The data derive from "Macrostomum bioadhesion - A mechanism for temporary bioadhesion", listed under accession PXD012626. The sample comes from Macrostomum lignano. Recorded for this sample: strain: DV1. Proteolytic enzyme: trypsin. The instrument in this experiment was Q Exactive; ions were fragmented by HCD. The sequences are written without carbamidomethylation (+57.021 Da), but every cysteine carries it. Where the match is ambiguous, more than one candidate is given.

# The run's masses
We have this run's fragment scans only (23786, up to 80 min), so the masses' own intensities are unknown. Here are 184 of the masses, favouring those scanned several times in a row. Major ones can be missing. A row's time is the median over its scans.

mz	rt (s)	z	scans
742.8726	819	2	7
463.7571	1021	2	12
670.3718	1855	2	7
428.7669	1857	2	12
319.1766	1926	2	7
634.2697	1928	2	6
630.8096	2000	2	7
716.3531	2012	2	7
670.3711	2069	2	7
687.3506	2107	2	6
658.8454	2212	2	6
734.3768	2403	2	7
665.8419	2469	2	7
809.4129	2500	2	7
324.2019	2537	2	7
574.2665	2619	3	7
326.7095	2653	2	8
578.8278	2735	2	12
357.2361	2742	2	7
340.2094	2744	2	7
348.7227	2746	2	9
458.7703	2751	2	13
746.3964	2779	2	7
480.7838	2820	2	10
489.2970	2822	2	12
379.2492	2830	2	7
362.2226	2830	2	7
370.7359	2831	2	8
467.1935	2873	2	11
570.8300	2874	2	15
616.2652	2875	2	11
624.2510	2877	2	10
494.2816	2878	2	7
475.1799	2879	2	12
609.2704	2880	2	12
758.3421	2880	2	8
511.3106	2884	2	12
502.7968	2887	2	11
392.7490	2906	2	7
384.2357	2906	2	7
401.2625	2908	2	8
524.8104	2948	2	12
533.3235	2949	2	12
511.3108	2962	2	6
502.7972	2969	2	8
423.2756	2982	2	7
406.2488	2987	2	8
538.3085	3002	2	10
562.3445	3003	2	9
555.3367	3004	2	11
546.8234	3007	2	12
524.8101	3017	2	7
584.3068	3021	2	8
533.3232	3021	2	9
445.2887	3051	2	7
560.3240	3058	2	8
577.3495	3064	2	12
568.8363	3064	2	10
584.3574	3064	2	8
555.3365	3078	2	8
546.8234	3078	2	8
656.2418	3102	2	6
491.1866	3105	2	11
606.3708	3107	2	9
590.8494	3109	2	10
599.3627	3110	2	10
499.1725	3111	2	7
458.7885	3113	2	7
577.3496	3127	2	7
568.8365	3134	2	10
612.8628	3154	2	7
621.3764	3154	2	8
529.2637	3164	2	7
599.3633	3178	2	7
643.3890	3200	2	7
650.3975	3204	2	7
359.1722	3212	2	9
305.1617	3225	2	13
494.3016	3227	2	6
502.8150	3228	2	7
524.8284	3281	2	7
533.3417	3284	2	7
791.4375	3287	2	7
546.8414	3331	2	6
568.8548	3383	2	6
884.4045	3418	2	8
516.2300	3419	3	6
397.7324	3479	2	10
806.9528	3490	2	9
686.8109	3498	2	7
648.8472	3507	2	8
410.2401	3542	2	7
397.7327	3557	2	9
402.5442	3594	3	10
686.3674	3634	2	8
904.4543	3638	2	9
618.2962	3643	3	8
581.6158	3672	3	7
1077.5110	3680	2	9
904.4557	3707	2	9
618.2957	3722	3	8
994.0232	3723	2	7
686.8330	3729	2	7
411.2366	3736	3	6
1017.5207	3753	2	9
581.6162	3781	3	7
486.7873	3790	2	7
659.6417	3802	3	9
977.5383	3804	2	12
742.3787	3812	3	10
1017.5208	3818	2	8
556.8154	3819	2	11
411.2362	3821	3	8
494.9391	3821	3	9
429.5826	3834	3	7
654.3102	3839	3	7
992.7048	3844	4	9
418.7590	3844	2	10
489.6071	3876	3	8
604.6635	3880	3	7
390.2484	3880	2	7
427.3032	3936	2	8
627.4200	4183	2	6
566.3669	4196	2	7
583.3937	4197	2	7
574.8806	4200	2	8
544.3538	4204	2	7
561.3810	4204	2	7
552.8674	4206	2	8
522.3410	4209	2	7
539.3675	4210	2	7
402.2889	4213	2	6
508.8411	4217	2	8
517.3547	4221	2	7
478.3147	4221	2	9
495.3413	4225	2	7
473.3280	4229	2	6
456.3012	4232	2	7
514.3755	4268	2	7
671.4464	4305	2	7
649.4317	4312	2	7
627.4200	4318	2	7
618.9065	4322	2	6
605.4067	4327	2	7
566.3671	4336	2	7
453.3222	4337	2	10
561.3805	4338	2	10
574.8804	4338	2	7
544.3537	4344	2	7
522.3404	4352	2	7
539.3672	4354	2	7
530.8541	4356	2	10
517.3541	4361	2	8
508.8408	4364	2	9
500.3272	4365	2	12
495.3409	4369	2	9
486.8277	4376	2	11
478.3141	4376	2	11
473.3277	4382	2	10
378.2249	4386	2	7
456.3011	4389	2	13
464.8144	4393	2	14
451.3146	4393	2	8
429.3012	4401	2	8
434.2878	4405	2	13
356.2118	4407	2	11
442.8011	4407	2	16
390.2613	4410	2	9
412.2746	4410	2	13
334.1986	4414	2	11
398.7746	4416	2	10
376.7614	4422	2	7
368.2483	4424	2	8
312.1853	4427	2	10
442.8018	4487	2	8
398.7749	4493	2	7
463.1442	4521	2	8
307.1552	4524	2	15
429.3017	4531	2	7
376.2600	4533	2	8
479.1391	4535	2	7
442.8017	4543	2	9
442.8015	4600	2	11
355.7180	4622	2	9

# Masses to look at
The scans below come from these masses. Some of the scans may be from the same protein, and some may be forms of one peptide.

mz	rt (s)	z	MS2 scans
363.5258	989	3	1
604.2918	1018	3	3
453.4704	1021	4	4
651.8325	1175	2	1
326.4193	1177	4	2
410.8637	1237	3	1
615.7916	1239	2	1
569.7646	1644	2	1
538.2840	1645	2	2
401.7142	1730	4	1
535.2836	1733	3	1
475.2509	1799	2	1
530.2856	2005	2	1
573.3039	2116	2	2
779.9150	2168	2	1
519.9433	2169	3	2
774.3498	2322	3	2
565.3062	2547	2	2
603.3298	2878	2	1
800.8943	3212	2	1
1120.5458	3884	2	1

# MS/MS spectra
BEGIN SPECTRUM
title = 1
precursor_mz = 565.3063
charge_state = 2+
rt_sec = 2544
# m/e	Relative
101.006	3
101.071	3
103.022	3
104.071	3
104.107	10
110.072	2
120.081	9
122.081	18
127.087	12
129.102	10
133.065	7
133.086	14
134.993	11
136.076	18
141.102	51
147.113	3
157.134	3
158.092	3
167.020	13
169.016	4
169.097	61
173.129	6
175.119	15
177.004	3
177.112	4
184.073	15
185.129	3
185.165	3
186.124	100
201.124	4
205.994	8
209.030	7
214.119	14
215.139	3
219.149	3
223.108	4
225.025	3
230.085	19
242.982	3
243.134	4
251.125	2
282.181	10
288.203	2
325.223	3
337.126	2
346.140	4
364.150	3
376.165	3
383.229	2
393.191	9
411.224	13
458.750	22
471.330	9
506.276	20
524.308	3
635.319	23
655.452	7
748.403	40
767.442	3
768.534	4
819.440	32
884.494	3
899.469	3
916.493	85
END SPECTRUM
Proposed sequence: NVPALEISMR
Confidence: 99%
Protein: VWFD domain-containing protein (BOX15_Mlig008746g5, A0A267G4B8)
Peak assignments: internal PA-CO at 141.102 | internal AL-CO at 157.134 | y1-NH3 at 158.092 | internal PA at 169.097 | internal IS-CO at 173.129 | y1 at 175.119 | internal AL at 185.129 | a2 at 186.124 | internal IS at 201.124 | b2 at 214.119 | internal LE-CO at 215.139 | internal LE at 243.134 | internal PAL at 282.181 | y3-NH3 at 376.165 | y3 at 393.191 | internal PALE at 411.224 | y8++ at 458.750 | y4 at 506.276 | internal PALEI at 524.308 | y5 at 635.319 | y6 at 748.403 | y7 at 819.440 | y8-NH3 at 899.469 | y8 at 916.493

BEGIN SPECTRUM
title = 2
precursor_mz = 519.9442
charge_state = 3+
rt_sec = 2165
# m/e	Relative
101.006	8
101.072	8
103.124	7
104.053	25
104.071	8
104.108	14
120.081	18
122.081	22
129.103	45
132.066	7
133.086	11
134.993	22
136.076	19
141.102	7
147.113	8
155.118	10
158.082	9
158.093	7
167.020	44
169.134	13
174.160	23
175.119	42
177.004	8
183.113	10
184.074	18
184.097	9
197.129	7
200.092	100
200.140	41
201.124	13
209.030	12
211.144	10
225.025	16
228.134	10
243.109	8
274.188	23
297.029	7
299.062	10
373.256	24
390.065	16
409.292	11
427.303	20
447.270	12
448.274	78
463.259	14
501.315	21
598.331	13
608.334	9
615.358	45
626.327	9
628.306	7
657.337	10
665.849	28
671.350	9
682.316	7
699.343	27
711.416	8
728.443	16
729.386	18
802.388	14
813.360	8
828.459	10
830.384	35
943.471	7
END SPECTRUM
Proposed sequence: NIDREAMLNQVVR
Confidence: 99%
Protein: VWFD domain-containing protein (BOX15_Mlig008746g5, A0A267G4B8)
Peak assignments: imm Q at 101.072 | imm M at 104.053 | y1-NH3 at 158.093 | y1 at 175.119 | a2 at 200.140 | b2 at 228.134 | y2 at 274.188 | y3 at 373.256 | y4 at 501.315 | y5-NH3 at 598.331 | y10++ at 608.334 | y5 at 615.358 | b5 at 628.306 | y11-NH3++ at 657.337 | y11++ at 665.849 | a6 at 671.350 | b6-NH3 at 682.316 | b6 at 699.343 | y6-NH3 at 711.416 | y6 at 728.443 | a7 at 802.388 | b7-NH3 at 813.360 | b7 at 830.384 | b8 at 943.471

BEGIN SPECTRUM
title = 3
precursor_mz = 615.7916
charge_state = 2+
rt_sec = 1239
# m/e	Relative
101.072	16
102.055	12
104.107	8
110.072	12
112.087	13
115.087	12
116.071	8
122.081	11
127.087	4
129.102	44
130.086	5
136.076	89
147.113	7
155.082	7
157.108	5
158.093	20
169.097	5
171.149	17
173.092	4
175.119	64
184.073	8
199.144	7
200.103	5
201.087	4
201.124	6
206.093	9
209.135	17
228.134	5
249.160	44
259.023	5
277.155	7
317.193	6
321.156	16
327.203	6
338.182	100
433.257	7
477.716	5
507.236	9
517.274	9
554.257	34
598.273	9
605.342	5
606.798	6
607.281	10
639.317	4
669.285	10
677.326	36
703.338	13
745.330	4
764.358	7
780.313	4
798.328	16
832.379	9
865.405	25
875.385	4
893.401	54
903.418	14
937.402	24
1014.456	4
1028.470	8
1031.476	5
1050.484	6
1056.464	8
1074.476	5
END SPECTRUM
Proposed sequence: YIREDSEYR
Confidence: 99%
Protein: VWFD domain-containing protein (BOX15_Mlig008746g5, A0A267G4B8)
Peak assignments: imm E at 102.055 | imm R-NH3 at 112.087 | imm Y at 136.076 | y1-H2O at 157.108 | y1-NH3 at 158.093 | y1 at 175.119 | a2 at 249.160 | b2 at 277.155 | y2-NH3 at 321.156 | y2 at 338.182 | b3 at 433.257 | y7++ at 477.716 | y4 at 554.257 | precursor-NH3++ at 607.281 | y5 at 669.285 | b5 at 677.326 | b6 at 764.358 | y6-H2O at 780.313 | y6 at 798.328 | a7 at 865.405 | b7-H2O at 875.385 | b7 at 893.401 | y7-NH3 at 937.402 | a8 at 1028.470 | y8-NH3 at 1050.484 | b8 at 1056.464
Another precursor seems to contribute: VVQAEGEAEAAR, 2+, precursor 615.31. Ions: b2 at 199.144 | y3 at 317.193 | b3 at 327.203 | y5 at 517.274 | y7 at 703.338 | y8 at 832.379 | y9 at 903.418 | y10 at 1031.476

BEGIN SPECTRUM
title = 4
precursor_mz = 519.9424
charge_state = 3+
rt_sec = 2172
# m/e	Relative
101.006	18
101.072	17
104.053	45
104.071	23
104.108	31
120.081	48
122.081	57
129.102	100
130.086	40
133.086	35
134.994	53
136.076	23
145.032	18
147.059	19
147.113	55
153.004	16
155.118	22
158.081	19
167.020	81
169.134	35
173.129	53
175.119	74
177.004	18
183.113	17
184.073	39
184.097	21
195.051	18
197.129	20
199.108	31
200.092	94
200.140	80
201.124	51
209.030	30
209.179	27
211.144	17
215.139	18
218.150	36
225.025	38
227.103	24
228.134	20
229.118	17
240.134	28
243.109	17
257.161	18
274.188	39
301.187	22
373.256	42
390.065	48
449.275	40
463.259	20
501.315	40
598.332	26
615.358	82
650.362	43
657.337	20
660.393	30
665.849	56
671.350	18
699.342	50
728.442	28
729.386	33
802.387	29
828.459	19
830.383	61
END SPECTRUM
Same precursor as scan 2 and at about the same time. Recurring here: scan 2's b7, y1, y2, y3, y4, y5, y6 and y11++.
Proposed sequence: NIDREAMLNQVVR
Confidence: 99%
Protein: VWFD domain-containing protein (BOX15_Mlig008746g5, A0A267G4B8)
Peak assignments: imm Q at 101.072 | imm M at 104.053 | y1 at 175.119 | a2 at 200.140 | b2 at 228.134 | y2-NH3 at 257.161 | y2 at 274.188 | y3 at 373.256 | y4 at 501.315 | y5-NH3 at 598.332 | y5 at 615.358 | y11-NH3++ at 657.337 | y11++ at 665.849 | a6 at 671.350 | b6 at 699.342 | y6 at 728.442 | a7 at 802.387 | b7 at 830.383

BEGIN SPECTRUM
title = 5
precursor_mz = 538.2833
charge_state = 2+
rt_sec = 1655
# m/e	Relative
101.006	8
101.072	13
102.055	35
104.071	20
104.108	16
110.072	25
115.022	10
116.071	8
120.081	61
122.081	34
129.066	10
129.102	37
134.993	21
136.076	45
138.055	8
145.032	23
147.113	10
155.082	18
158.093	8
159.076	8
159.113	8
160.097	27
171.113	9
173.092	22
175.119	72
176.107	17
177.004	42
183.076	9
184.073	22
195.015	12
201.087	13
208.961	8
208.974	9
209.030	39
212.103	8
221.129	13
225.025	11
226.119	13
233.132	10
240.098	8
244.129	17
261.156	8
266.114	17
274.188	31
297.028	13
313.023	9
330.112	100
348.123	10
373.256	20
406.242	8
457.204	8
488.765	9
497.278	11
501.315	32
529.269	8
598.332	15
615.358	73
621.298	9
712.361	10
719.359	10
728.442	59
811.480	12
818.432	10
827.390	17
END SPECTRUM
Compared with scan 4, the neutral mass is about 482.25 Da lighter. The peaks in common include that scan's y1, y2, y3, y4, y5 and y6. Shifted by that mass: that scan's b7 to 348.123 (b3 here).
Proposed sequence: EAM[Oxidation]LNQVVR
Confidence: 99%
Protein: VWFD domain-containing protein (BOX15_Mlig008746g5, A0A267G4B8)
Peak assignments: imm Q at 101.072 | a1 at 102.055 | y1-NH3 at 158.093 | a2 at 173.092 | y1 at 175.119 | b2-H2O at 183.076 | b2 at 201.087 | y2 at 274.188 | b3-H2O at 330.112 | b3 at 348.123 | y3 at 373.256 | y4 at 501.315 | y5-NH3 at 598.332 | y5 at 615.358 | y6 at 728.442 | y7-CH4SO at 811.480

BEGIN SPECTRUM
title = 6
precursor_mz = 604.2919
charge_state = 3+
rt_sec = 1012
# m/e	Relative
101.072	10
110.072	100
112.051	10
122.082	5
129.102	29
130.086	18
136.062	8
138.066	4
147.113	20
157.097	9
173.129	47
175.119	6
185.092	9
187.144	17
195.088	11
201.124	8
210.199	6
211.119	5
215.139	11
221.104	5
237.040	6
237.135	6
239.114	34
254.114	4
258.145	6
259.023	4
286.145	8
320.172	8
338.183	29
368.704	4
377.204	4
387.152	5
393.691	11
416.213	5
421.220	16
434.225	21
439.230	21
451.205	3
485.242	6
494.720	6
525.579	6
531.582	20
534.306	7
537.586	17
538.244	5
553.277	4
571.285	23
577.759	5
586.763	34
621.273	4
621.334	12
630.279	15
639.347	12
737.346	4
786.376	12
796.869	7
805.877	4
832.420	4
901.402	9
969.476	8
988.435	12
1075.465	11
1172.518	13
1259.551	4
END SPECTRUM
Proposed sequence: TVHTLSPSSDSQHGTEK
Confidence: 99%
Protein: VWFD domain-containing protein (BOX15_Mlig008746g5, A0A267G4B8)
Peak assignments: imm Q at 101.072 | imm H at 110.072 | y1-H2O at 129.102 | y1-NH3 at 130.086 | y1 at 147.113 | internal SP-CO at 157.097 | a2 at 173.129 | internal SP at 185.092 | internal TL-CO at 187.144 | internal HG at 195.088 | b2 at 201.124 | internal HT-CO at 211.119 | internal TL at 215.139 | internal HT-H2O at 221.104 | internal VH at 237.135 | internal HT at 239.114 | y2-H2O at 258.145 | y5++ at 286.145 | b3 at 338.183 | b7++ at 368.704 | y3 at 377.204 | internal PSSD at 387.152 | y7++ at 393.691 | y4-H2O at 416.213 | b4-H2O at 421.220 | y4 at 434.225 | b4 at 439.230 | y8++ at 451.205 | y9++ at 494.720 | b5-H2O at 534.306 | y15+++ at 537.586 | y5-H2O at 553.277 | y5 at 571.285 | y11-H2O++ at 577.759 | y11++ at 586.763 | y12-H2O++ at 621.273 | b6-H2O at 621.334 | y12++ at 630.279 | b6 at 639.347 | y14++ at 737.346 | y7 at 786.376 | y15-H2O++ at 796.869 | y15++ at 805.877 | y8 at 901.402 | y9 at 988.435 | y10 at 1075.465 | y11 at 1172.518 | y12 at 1259.551

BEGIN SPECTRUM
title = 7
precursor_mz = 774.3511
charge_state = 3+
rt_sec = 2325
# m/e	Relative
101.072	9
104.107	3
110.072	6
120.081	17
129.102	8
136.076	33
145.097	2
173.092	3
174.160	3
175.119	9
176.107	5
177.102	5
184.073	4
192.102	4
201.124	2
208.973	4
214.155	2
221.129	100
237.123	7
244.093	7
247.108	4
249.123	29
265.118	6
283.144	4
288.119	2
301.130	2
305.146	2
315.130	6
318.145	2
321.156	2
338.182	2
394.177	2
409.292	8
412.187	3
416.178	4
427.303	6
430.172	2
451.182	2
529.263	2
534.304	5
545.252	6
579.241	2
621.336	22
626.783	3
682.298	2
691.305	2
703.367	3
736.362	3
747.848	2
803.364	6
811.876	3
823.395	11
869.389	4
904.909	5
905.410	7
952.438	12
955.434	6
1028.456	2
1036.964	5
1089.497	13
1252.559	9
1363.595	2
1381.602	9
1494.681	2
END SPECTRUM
Proposed sequence: TFYTADQIEYHESDSPVYR
Confidence: 99%
Protein: VWFD domain-containing protein (BOX15_Mlig008746g5, A0A267G4B8)
Peak assignments: imm Q at 101.072 | imm H at 110.072 | imm F at 120.081 | imm Y at 136.076 | internal TA-CO at 145.097 | internal TA at 173.092 | y1 at 175.119 | a2 at 221.129 | internal YT-CO at 237.123 | internal DQ at 244.093 | internal YT-H2O at 247.108 | b2 at 249.123 | internal YT at 265.118 | internal TAD at 288.119 | internal YH at 301.130 | internal ADQ at 315.130 | y2-NH3 at 321.156 | y2 at 338.182 | b3-H2O at 394.177 | b3 at 412.187 | internal TADQ at 416.178 | internal EYH at 430.172 | internal YTAD at 451.182 | y4 at 534.304 | y9++ at 545.252 | y5 at 621.336 | y10++ at 626.783 | y11-H2O++ at 682.298 | y11++ at 691.305 | y6 at 736.362 | y12++ at 747.848 | y13-NH3++ at 803.364 | y13++ at 811.876 | y7 at 823.395 | y14++ at 869.389 | y15++ at 904.909 | y15++ M+1 at 905.410 | y8 at 952.438 | y16++ at 955.434 | y17-NH3++ at 1028.456 | y17++ at 1036.964 | y9 at 1089.497 | y10 at 1252.559 | y11-H2O at 1363.595 | y11 at 1381.602 | y12 at 1494.681

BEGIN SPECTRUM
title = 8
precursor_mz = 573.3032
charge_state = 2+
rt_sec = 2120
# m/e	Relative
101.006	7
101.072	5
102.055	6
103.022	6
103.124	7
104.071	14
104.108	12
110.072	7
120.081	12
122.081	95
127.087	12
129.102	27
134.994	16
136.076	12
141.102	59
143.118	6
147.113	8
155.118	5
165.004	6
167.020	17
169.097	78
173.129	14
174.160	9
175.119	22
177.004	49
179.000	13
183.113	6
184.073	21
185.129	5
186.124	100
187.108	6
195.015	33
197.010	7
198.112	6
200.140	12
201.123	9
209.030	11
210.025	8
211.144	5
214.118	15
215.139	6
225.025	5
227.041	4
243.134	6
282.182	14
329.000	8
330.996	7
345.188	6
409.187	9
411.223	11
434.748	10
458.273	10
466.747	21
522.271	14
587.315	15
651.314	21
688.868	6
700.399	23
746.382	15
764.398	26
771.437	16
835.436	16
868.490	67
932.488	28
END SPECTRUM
Against scan 1, this peptide measures about 15.99 Da heavier. Shared peaks include that scan's b2 and y1. Shifted by that mass: that scan's y3 to 409.187, y4 to 522.271, y5 to 651.314, y6 to 764.398, y7 to 835.436.
Proposed sequence: NVPALEISM[Oxidation]R
Confidence: 99%
Protein: VWFD domain-containing protein (BOX15_Mlig008746g5, A0A267G4B8)
Peak assignments: imm E at 102.055 | y1 at 175.119 | a2 at 186.124 | b2 at 214.118 | internal PAL at 282.182 | y3-CH4SO at 345.188 | y3 at 409.187 | internal PALE at 411.223 | y8-CH4SO++ at 434.748 | y4-CH4SO at 458.273 | y8++ at 466.747 | y4 at 522.271 | y5-CH4SO at 587.315 | y5 at 651.314 | y6-CH4SO at 700.399 | y6-H2O at 746.382 | y6 at 764.398 | y7-CH4SO at 771.437 | y7 at 835.436 | y8-CH4SO at 868.490 | y8 at 932.488

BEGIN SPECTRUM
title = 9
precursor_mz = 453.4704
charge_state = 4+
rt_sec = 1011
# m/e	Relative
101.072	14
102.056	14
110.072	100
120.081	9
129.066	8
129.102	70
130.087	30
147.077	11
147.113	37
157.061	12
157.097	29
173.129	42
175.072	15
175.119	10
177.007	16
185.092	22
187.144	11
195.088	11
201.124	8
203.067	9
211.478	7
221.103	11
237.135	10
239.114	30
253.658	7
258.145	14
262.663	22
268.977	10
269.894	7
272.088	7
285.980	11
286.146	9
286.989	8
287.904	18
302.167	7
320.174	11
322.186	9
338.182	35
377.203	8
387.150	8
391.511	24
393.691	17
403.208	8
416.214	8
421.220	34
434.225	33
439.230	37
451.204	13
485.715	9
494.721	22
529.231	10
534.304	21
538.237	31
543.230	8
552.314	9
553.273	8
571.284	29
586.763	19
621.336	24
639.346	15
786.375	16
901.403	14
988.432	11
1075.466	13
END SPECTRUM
Same neutral mass as scan 6, in a different charge state and at about the same time. Recurring here: scan 6's y7, y7++, y8, y8++, y9, y9++, y10 and y11++.
Proposed sequence: TVHTLSPSSDSQHGTEK
Confidence: 99%
Protein: VWFD domain-containing protein (BOX15_Mlig008746g5, A0A267G4B8)
Peak assignments: imm Q at 101.072 | imm E at 102.056 | imm H at 110.072 | y1-H2O at 129.102 | y1-NH3 at 130.087 | internal SS-CO at 147.077 | y1 at 147.113 | internal SS-H2O at 157.061 | internal SP-CO at 157.097 | a2 at 173.129 | internal SS at 175.072 | internal SP at 185.092 | internal HG at 195.088 | b2 at 201.124 | internal SD at 203.067 | internal HT-H2O at 221.103 | internal VH at 237.135 | internal HT at 239.114 | y2-H2O at 258.145 | y5++ at 286.146 | b6++ at 320.174 | b3 at 338.182 | y3 at 377.203 | internal PSSD at 387.150 | y11+++ at 391.511 | y7++ at 393.691 | y4-H2O at 416.214 | b4-H2O at 421.220 | y4 at 434.225 | b4 at 439.230 | y8++ at 451.204 | y9-H2O++ at 485.715 | y9++ at 494.721 | y10-H2O++ at 529.231 | b5-H2O at 534.304 | y10++ at 538.237 | b5 at 552.314 | y5-H2O at 553.273 | y5 at 571.284 | y11++ at 586.763 | b6-H2O at 621.336 | b6 at 639.346 | y7 at 786.375 | y8 at 901.403 | y9 at 988.432 | y10 at 1075.466

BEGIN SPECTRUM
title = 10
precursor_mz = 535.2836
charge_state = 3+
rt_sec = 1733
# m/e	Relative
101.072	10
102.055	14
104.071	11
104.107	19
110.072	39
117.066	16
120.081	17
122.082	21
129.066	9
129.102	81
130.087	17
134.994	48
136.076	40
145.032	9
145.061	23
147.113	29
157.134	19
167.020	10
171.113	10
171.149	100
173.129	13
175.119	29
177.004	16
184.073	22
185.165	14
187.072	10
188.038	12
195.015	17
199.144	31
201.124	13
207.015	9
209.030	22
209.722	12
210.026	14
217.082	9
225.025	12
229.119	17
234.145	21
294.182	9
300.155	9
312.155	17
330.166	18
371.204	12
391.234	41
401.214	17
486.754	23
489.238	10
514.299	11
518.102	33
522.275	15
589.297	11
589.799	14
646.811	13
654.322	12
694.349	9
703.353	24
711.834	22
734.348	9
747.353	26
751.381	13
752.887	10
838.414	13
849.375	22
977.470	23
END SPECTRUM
Proposed sequence: VVLDTVKDSEFHSK
Confidence: 99%
Protein: VWFD domain-containing protein (BOX15_Mlig008746g5, A0A267G4B8)
Peak assignments: imm E at 102.055 | imm H at 110.072 | imm F at 120.081 | y1-H2O at 129.102 | y1-NH3 at 130.087 | y1 at 147.113 | a2 at 171.149 | b2 at 199.144 | y2 at 234.145 | internal LDT-H2O at 312.155 | internal LDT at 330.166 | y3 at 371.204 | y8++ at 489.238 | y10++ at 589.297 | y10++ M+1 at 589.799 | y11++ at 646.811 | y12-H2O++ at 694.349 | y12++ at 703.353 | y6 at 734.348 | y13++ at 752.887 | y7 at 849.375 | y8 at 977.470

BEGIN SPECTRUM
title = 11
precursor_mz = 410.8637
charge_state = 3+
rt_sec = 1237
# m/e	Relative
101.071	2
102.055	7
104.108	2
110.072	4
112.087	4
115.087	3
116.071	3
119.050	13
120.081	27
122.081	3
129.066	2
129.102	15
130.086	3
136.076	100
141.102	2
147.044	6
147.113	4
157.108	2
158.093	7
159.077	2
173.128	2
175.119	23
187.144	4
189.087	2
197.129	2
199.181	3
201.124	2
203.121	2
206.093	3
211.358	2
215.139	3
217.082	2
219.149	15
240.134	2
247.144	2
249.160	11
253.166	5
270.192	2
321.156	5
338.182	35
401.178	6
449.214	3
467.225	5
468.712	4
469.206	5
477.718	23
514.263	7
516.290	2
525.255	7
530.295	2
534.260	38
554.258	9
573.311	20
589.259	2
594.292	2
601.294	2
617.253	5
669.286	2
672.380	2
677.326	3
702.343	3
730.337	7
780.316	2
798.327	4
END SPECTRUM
Same neutral mass as scan 3, at another charge and at about the same time. Recurring here: scan 3's b5, y1, y2, y4, y5, y6 and y7++.
Proposed sequence: YIREDSEYR
Confidence: 99%
Protein: VWFD domain-containing protein (BOX15_Mlig008746g5, A0A267G4B8)
Peak assignments: imm E at 102.055 | imm R-NH3 at 112.087 | imm Y at 136.076 | y1-H2O at 157.108 | y1-NH3 at 158.093 | y1 at 175.119 | internal SE-CO at 189.087 | internal SE at 217.082 | a2 at 249.160 | internal IR at 270.192 | y2-NH3 at 321.156 | y2 at 338.182 | internal RED at 401.178 | y3-H2O at 449.214 | y3 at 467.225 | y7-H2O++ at 468.712 | y7-NH3++ at 469.206 | y7++ at 477.718 | internal IRED at 514.263 | y8-H2O++ at 525.255 | y8++ at 534.260 | y4 at 554.258 | y5 at 669.286 | b5 at 677.326 | y6-H2O at 780.316 | y6 at 798.327

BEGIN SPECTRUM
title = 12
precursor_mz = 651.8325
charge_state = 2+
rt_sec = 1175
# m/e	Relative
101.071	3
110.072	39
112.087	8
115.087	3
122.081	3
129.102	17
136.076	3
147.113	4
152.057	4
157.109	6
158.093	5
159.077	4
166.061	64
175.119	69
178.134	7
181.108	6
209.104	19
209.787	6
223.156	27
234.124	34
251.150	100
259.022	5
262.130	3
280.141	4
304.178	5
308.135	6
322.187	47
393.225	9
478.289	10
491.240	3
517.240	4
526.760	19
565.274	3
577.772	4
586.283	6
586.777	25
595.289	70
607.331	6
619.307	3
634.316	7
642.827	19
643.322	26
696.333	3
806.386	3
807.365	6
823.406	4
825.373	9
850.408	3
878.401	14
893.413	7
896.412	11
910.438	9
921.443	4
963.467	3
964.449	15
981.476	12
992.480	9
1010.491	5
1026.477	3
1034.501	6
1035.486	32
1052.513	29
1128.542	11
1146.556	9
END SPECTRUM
Proposed sequence: IHAASSEEFRR
Confidence: 99%
Protein: VWFD domain-containing protein (BOX15_Mlig008746g5, A0A267G4B8)
Peak assignments: imm H at 110.072 | imm R-NH3 at 112.087 | y1-H2O at 157.109 | y1-NH3 at 158.093 | internal AS at 159.077 | y1 at 175.119 | internal HA-CO at 181.108 | internal HA at 209.104 | a2 at 223.156 | b2 at 251.150 | internal HAA at 280.141 | b3-H2O at 304.178 | b3 at 322.187 | b4 at 393.225 | y3 at 478.289 | y8++ at 491.240 | y9++ at 526.760 | y10-H2O++ at 586.283 | y10-NH3++ at 586.777 | y10++ at 595.289 | y4 at 607.331 | precursor-H2O++ at 642.827 | precursor-NH3++ at 643.322 | b7 at 696.333 | y6-NH3 at 806.386 | b8-H2O at 807.365 | y6 at 823.406 | b8 at 825.373 | y7-NH3 at 893.413 | y7 at 910.438 | y8-H2O at 963.467 | y8-NH3 at 964.449 | y8 at 981.476 | y9-H2O at 1034.501 | y9-NH3 at 1035.486 | y9 at 1052.513 | b10 at 1128.542

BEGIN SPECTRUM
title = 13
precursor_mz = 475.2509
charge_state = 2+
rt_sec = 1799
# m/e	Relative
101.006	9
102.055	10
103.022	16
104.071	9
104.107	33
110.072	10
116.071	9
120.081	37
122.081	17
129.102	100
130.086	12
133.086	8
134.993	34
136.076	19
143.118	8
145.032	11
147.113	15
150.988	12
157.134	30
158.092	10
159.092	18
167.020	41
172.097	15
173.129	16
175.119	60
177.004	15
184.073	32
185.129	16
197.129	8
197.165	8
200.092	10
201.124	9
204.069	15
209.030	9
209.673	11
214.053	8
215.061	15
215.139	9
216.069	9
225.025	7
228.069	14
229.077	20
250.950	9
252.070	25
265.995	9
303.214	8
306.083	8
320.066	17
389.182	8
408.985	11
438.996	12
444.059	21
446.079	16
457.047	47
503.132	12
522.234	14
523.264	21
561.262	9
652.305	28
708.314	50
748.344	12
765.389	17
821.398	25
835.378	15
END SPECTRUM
Proposed sequence: KLWMTDR
Confidence: 95%
Protein: VWFD domain-containing protein (BOX15_Mlig008746g5, A0A267G4B8)
Peak assignments: y1-NH3 at 158.092 | imm W at 159.092 | y1 at 175.119 | y4 at 522.234 | y5 at 708.314 | y6 at 821.398

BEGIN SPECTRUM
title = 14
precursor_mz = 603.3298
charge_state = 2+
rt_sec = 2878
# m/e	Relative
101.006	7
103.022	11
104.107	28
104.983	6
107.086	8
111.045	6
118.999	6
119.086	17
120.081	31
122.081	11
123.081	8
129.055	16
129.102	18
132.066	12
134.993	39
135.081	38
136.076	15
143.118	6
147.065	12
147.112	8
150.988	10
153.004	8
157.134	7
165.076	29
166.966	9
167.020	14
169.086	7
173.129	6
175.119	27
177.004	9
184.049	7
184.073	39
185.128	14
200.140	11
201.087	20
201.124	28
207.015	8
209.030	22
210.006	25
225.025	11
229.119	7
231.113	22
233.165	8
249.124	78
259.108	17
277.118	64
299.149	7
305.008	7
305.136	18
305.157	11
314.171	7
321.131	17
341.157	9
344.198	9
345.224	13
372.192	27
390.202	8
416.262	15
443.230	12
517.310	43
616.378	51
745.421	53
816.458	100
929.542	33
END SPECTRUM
Proposed sequence: EFIAEVTAGLR
Confidence: 99%
Protein: VWFD domain-containing protein (BOX15_Mlig008746g5, A0A267G4B8)
Peak assignments: imm F at 120.081 | internal IA-CO at 157.134 | internal VT-CO at 173.129 | y1 at 175.119 | internal IA at 185.128 | internal AE at 201.087 | internal VT at 201.124 | internal EV at 229.119 | a2 at 249.124 | b2-H2O at 259.108 | b2 at 277.118 | internal IAE at 314.171 | y3 at 345.224 | b3-H2O at 372.192 | b3 at 390.202 | y4 at 416.262 | b4-H2O at 443.230 | y5 at 517.310 | y6 at 616.378 | y7 at 745.421 | y8 at 816.458 | y9 at 929.542

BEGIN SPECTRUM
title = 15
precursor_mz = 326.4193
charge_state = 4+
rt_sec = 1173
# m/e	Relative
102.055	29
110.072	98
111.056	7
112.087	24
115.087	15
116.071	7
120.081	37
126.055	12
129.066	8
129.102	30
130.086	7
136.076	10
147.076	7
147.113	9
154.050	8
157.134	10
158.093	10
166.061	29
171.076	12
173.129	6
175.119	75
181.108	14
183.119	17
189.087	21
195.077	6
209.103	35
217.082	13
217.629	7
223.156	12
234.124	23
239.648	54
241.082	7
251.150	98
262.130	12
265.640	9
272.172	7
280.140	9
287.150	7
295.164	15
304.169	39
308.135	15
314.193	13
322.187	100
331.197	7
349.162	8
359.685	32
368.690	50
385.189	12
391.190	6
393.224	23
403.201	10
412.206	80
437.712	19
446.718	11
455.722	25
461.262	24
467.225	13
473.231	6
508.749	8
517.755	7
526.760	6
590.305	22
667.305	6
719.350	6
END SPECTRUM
Same neutral mass as scan 12, in a different charge state and at about the same time. The peaks in common include scan 12's b2, b3, b4, y1 and y9++.
Proposed sequence: IHAASSEEFRR
Confidence: 99%
Protein: VWFD domain-containing protein (BOX15_Mlig008746g5, A0A267G4B8)
Peak assignments: imm E at 102.055 | imm H at 110.072 | imm R-NH3 at 112.087 | imm F at 120.081 | y1-NH3 at 158.093 | y1 at 175.119 | internal HA-CO at 181.108 | internal SE-CO at 189.087 | internal HA at 209.103 | internal SE at 217.082 | a2 at 223.156 | y3++ at 239.648 | b2 at 251.150 | internal HAA at 280.140 | y4-H2O++ at 295.164 | y4++ at 304.169 | y2-NH3 at 314.193 | b3 at 322.187 | y5-H2O++ at 359.685 | y5++ at 368.690 | b4 at 393.224 | y6-H2O++ at 403.201 | y6++ at 412.206 | y7-H2O++ at 446.718 | y7++ at 455.722 | y3-NH3 at 461.262 | y9-H2O++ at 517.755 | y9++ at 526.760 | y4-NH3 at 590.305 | y5-NH3 at 719.350

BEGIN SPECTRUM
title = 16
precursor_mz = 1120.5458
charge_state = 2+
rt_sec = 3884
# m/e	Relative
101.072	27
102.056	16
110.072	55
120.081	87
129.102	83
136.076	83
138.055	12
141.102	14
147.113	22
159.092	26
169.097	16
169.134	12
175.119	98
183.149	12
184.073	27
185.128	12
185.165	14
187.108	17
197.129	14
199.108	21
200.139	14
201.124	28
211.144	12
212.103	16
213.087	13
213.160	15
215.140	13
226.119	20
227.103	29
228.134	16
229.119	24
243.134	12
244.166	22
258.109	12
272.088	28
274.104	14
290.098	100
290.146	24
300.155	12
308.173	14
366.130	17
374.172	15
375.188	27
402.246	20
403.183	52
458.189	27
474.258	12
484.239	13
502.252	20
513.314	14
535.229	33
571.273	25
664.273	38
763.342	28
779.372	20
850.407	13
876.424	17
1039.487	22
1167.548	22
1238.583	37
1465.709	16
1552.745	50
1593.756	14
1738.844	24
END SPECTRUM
Proposed sequence: SSDLVSVSNLAQYLVEMGGDR
Confidence: 99%
Protein: VWFD domain-containing protein (BOX15_Mlig008746g5, A0A267G4B8)
Peak assignments: imm Q at 101.072 | imm E at 102.056 | imm Y at 136.076 | internal VS-H2O at 169.097 | y1 at 175.119 | internal LA at 185.128 | internal LV-CO at 185.165 | internal VS at 187.108 | internal NL-CO at 200.139 | internal DL-CO at 201.124 | internal LV at 213.160 | internal NL at 228.134 | internal DL at 229.119 | b3-H2O at 272.088 | b3 at 290.098 | y2 at 290.146 | a4 at 375.188 | b4 at 403.183 | a5 at 474.258 | b5-H2O at 484.239 | b5 at 502.252 | y5 at 535.229 | b6-H2O at 571.273 | y6 at 664.273 | y7 at 763.342 | y8 at 876.424 | y9 at 1039.487 | y10 at 1167.548 | y11 at 1238.583 | y13 at 1465.709 | y14 at 1552.745 | y16 at 1738.844

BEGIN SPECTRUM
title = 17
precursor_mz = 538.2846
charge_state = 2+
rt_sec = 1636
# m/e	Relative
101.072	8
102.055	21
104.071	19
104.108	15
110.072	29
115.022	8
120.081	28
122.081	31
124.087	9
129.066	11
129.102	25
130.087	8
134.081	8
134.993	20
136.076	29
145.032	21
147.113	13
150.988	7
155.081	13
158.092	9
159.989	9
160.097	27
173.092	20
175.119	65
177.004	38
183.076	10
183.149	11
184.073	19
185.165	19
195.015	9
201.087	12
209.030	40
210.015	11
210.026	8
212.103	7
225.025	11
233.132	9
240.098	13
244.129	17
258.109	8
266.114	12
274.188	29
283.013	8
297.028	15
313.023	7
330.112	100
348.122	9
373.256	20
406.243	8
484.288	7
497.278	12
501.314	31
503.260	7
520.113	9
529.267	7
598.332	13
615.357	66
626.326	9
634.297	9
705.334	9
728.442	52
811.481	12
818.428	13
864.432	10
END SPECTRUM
The same precursor as scan 5 and at about the same time. Recurring here: that scan's b2, b3, y1, y2, y3, y4, y5 and y6.
Proposed sequence: EAM[Oxidation]LNQVVR
Confidence: 99%
Protein: VWFD domain-containing protein (BOX15_Mlig008746g5, A0A267G4B8)
Peak assignments: imm Q at 101.072 | a1 at 102.055 | y1-NH3 at 158.092 | a2 at 173.092 | y1 at 175.119 | b2-H2O at 183.076 | b2 at 201.087 | y2 at 274.188 | b3-H2O at 330.112 | b3 at 348.122 | y3 at 373.256 | y4-NH3 at 484.288 | y4 at 501.314 | y5-NH3 at 598.332 | y5 at 615.357 | y6 at 728.442 | y7-CH4SO at 811.481

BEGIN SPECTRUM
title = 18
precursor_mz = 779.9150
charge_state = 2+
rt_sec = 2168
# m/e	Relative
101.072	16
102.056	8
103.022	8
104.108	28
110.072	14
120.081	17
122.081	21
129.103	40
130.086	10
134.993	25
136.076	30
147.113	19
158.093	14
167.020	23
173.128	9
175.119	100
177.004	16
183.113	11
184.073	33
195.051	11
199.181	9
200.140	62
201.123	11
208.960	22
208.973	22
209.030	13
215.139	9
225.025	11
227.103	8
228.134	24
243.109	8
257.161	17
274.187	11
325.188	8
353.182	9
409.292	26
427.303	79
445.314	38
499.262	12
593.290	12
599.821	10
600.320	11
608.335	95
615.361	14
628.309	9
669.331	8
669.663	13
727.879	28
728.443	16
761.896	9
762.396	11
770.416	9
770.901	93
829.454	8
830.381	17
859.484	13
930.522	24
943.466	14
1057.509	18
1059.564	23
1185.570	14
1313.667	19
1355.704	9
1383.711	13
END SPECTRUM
Proposed sequence: NIDREAMLNQVVR as its M+1 isotope
Confidence: 99%
Protein: VWFD domain-containing protein (BOX15_Mlig008746g5, A0A267G4B8)
Peak assignments: imm Q at 101.072 | imm E at 102.056 | y1-NH3 at 158.093 | y1 at 175.119 | a2 at 200.140 | b2 at 228.134 | internal NQ at 243.109 | y2-NH3 at 257.161 | y2 at 274.187 | b4 at 499.262 | b10++ at 593.290 | y10-NH3++ at 599.821 | y10-NH3++ M+1 at 600.320 | y10++ at 608.335 | y5 at 615.361 | b5 at 628.309 | y6 at 728.443 | precursor-H2O++ at 770.416 | precursor-NH3++ at 770.901 | b7 at 830.381 | y7 at 859.484 | y8 at 930.522 | b8 at 943.466 | b9 at 1057.509 | y9 at 1059.564 | b10 at 1185.570 | y11-NH3 at 1313.667 | a12 at 1355.704 | b12 at 1383.711

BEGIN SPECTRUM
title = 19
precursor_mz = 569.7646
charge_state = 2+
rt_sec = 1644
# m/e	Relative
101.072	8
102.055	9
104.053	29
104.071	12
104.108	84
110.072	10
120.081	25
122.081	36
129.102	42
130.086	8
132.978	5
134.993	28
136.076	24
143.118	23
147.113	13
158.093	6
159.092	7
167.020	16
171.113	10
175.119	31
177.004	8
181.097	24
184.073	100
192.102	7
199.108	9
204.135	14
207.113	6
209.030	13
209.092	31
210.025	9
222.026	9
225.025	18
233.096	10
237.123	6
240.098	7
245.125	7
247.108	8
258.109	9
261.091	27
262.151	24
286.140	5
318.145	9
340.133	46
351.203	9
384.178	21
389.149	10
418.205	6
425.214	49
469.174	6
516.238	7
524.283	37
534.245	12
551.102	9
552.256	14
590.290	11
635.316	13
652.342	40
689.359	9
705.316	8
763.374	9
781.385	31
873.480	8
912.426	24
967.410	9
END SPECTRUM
Proposed sequence: EPMEQVYSR
Confidence: 99%
Protein: VWFD domain-containing protein (BOX15_Mlig008746g5, A0A267G4B8)
Peak assignments: imm Q at 101.072 | a1 at 102.055 | imm M at 104.053 | imm Y at 136.076 | y1-NH3 at 158.093 | y1 at 175.119 | a2 at 199.108 | b2-H2O at 209.092 | y2-NH3 at 245.125 | y2 at 262.151 | b3-H2O at 340.133 | internal MEQ at 389.149 | y3 at 425.214 | b4-H2O at 469.174 | y4 at 524.283 | y5-NH3 at 635.316 | y5 at 652.342 | y6-H2O at 763.374 | y6 at 781.385 | y7 at 912.426

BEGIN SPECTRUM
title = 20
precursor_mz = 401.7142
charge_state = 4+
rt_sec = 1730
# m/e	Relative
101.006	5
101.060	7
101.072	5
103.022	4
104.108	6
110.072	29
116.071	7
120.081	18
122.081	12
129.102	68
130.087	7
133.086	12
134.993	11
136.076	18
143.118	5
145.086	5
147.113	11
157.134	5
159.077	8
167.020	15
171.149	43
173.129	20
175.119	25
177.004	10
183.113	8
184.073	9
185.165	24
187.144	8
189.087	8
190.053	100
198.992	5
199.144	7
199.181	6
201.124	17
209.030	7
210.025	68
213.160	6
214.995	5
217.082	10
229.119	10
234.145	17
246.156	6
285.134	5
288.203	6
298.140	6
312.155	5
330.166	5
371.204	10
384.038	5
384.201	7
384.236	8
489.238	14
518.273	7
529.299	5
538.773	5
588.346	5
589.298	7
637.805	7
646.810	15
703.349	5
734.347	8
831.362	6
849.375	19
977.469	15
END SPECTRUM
The same neutral mass as scan 10, at another charge and at about the same time. Recurring here: scan 10's y3, y6, y7, y8, y8++, y10++, y11++ and y12++.
Proposed sequence: VVLDTVKDSEFHSK
Confidence: 99%
Protein: VWFD domain-containing protein (BOX15_Mlig008746g5, A0A267G4B8)
Peak assignments: imm H at 110.072 | imm F at 120.081 | y1-H2O at 129.102 | y1-NH3 at 130.087 | y1 at 147.113 | a2 at 171.149 | b2 at 199.144 | y2 at 234.145 | internal LDT-H2O at 312.155 | internal LDT at 330.166 | y3 at 371.204 | y8++ at 489.238 | y4 at 518.273 | y9++ at 538.773 | y10++ at 589.298 | y11-H2O++ at 637.805 | y11++ at 646.810 | y12++ at 703.349 | y6 at 734.347 | y7-H2O at 831.362 | y7 at 849.375 | y8 at 977.469

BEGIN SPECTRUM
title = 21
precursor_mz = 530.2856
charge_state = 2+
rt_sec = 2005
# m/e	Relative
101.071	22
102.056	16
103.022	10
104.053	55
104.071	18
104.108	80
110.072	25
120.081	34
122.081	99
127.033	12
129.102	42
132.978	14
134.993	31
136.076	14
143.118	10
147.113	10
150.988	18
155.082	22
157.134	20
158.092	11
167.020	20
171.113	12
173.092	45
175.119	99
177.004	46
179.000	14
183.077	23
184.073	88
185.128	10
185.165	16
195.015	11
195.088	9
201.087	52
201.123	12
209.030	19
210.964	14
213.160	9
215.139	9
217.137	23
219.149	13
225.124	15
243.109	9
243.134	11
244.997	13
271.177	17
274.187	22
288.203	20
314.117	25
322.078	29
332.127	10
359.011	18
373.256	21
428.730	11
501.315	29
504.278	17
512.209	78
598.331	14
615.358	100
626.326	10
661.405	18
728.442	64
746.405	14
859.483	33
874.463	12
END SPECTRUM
Compared with scan 5, the neutral mass is about 16.00 Da lighter. The peaks in common include scan 5's b2, y1, y2, y3, y4, y5 and y6. Shifted by that mass: scan 5's b3 to 332.127.
Proposed sequence: EAMLNQVVR
Confidence: 99%
Protein: VWFD domain-containing protein (BOX15_Mlig008746g5, A0A267G4B8)
Peak assignments: imm Q at 101.071 | a1 at 102.056 | imm M at 104.053 | y1-NH3 at 158.092 | a2 at 173.092 | y1 at 175.119 | b2-H2O at 183.077 | b2 at 201.087 | y2 at 274.187 | b3-H2O at 314.117 | b3 at 332.127 | y3 at 373.256 | y4 at 501.315 | y5-NH3 at 598.331 | y5 at 615.358 | y6 at 728.442 | y7 at 859.483

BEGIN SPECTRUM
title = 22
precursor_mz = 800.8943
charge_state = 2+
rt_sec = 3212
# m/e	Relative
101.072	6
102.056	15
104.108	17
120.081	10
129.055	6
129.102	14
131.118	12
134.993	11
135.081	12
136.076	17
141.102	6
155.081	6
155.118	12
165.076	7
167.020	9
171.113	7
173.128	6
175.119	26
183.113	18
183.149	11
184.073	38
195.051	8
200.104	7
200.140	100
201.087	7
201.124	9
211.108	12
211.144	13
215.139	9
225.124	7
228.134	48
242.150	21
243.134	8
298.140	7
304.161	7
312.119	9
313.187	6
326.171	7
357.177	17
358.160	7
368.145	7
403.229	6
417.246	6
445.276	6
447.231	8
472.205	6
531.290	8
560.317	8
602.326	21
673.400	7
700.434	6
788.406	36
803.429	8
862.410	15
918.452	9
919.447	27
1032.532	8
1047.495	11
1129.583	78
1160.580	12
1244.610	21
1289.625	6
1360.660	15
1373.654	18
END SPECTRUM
Proposed sequence: NLEDPLMWAQVER
Confidence: 99%
Protein: VWFD domain-containing protein (BOX15_Mlig008746g5, A0A267G4B8)
Peak assignments: imm Q at 101.072 | imm E at 102.056 | y1 at 175.119 | internal PL-CO at 183.149 | internal AQ at 200.104 | a2 at 200.140 | b2-NH3 at 211.108 | internal PL at 211.144 | internal LE-CO at 215.139 | internal LE-H2O at 225.124 | b2 at 228.134 | internal LE at 243.134 | y2 at 304.161 | internal DPL at 326.171 | b3 at 357.177 | internal LED at 358.160 | y3 at 403.229 | b4 at 472.205 | y4 at 531.290 | y5 at 602.326 | y6 at 788.406 | y7 at 919.447 | y8 at 1032.532 | y9 at 1129.583 | y10 at 1244.610 | y11 at 1373.654
Another precursor seems to contribute: LQAELEDATVDLER, 2+, precursor 801.41. Ions: b2 at 242.150 | b3 at 313.187 | y3 at 417.246 | y7 at 803.429 | y8 at 918.452 | y9 at 1047.495 | y10 at 1160.580 | y11 at 1289.625 | y12 at 1360.660

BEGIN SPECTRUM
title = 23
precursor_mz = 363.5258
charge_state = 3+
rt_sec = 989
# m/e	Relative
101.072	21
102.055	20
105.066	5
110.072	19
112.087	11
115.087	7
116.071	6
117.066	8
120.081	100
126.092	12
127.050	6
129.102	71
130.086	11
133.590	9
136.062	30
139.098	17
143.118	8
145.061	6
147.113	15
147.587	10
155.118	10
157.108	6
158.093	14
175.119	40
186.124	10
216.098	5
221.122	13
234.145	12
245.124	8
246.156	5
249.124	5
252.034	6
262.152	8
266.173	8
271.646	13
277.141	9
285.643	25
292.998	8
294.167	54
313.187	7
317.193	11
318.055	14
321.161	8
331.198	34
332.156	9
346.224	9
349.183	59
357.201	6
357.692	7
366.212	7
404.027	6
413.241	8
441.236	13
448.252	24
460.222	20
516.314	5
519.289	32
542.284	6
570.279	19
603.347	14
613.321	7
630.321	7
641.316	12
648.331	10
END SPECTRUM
Proposed sequence: RHFEAVSSR
Confidence: 99%
Protein: VWFD domain-containing protein (BOX15_Mlig008746g5, A0A267G4B8)
Peak assignments: imm E at 102.055 | imm H at 110.072 | imm R-NH3 at 112.087 | imm F at 120.081 | b2++ at 147.587 | y1-H2O at 157.108 | y1-NH3 at 158.093 | y1 at 175.119 | b3++ at 221.122 | y2-NH3 at 245.124 | y2 at 262.152 | a2 at 266.173 | b2-NH3 at 277.141 | b4++ at 285.643 | b2 at 294.167 | b5++ at 321.161 | y3-NH3 at 332.156 | y3 at 349.183 | a3 at 413.241 | b3 at 441.236 | y4 at 448.252 | y5 at 519.289 | a4 at 542.284 | b4 at 570.279 | a5 at 613.321 | y6-H2O at 630.321 | b5 at 641.316 | y6 at 648.331
Another precursor seems to contribute: KMEALGSQSGKPSK, 4+, precursor 362.70. Ions: y1 at 147.113 | y2 at 234.145 | y3 at 331.198 | b4 at 460.222 | y5 at 516.314 | y6 at 603.347

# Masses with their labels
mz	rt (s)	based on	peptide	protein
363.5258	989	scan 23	RHFEAVSSR	VWFD domain-containing protein (A0A267G4B8)
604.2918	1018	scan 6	TVHTLSPSSDSQHGTEK	VWFD domain-containing protein (A0A267G4B8)
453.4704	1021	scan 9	TVHTLSPSSDSQHGTEK	VWFD domain-containing protein (A0A267G4B8)
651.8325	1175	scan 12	IHAASSEEFRR	VWFD domain-containing protein (A0A267G4B8)
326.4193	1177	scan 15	IHAASSEEFRR	VWFD domain-containing protein (A0A267G4B8)
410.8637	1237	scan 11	YIREDSEYR	VWFD domain-containing protein (A0A267G4B8)
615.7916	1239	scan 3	YIREDSEYR	VWFD domain-containing protein (A0A267G4B8)
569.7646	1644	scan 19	EPMEQVYSR	VWFD domain-containing protein (A0A267G4B8)
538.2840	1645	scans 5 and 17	EAM[Oxidation]LNQVVR	VWFD domain-containing protein (A0A267G4B8)
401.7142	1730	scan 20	VVLDTVKDSEFHSK	VWFD domain-containing protein (A0A267G4B8)
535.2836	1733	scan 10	VVLDTVKDSEFHSK	VWFD domain-containing protein (A0A267G4B8)
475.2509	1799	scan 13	KLWMTDR	VWFD domain-containing protein (A0A267G4B8)
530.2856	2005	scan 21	EAMLNQVVR	VWFD domain-containing protein (A0A267G4B8)
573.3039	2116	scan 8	NVPALEISM[Oxidation]R	VWFD domain-containing protein (A0A267G4B8)
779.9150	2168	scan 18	NIDREAMLNQVVR as its M+1 isotope	VWFD domain-containing protein (A0A267G4B8)
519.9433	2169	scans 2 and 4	NIDREAMLNQVVR	VWFD domain-containing protein (A0A267G4B8)
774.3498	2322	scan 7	TFYTADQIEYHESDSPVYR	VWFD domain-containing protein (A0A267G4B8)
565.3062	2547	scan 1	NVPALEISMR	VWFD domain-containing protein (A0A267G4B8)
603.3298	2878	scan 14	EFIAEVTAGLR	VWFD domain-containing protein (A0A267G4B8)
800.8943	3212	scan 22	NLEDPLMWAQVER	VWFD domain-containing protein (A0A267G4B8)
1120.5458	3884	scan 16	SSDLVSVSNLAQYLVEMGGDR	VWFD domain-containing protein (A0A267G4B8)

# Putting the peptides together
- Scans 1, 2, 3, 4, 5, 6, 7, 8, 9, 10, 11, 12, 13, 14, 15, 16, 17, 18, 19, 20, 21, 22 and 23: 14 peptides of VWFD domain-containing protein (BOX15_Mlig008746g5, A0A267G4B8). These scans cover residues 168-180, 254-272, 314-334, 346-362, 405-417, 421-427, 538-551, 601-622, 695-712, 801-809 and 854-863 of its 2152 residues.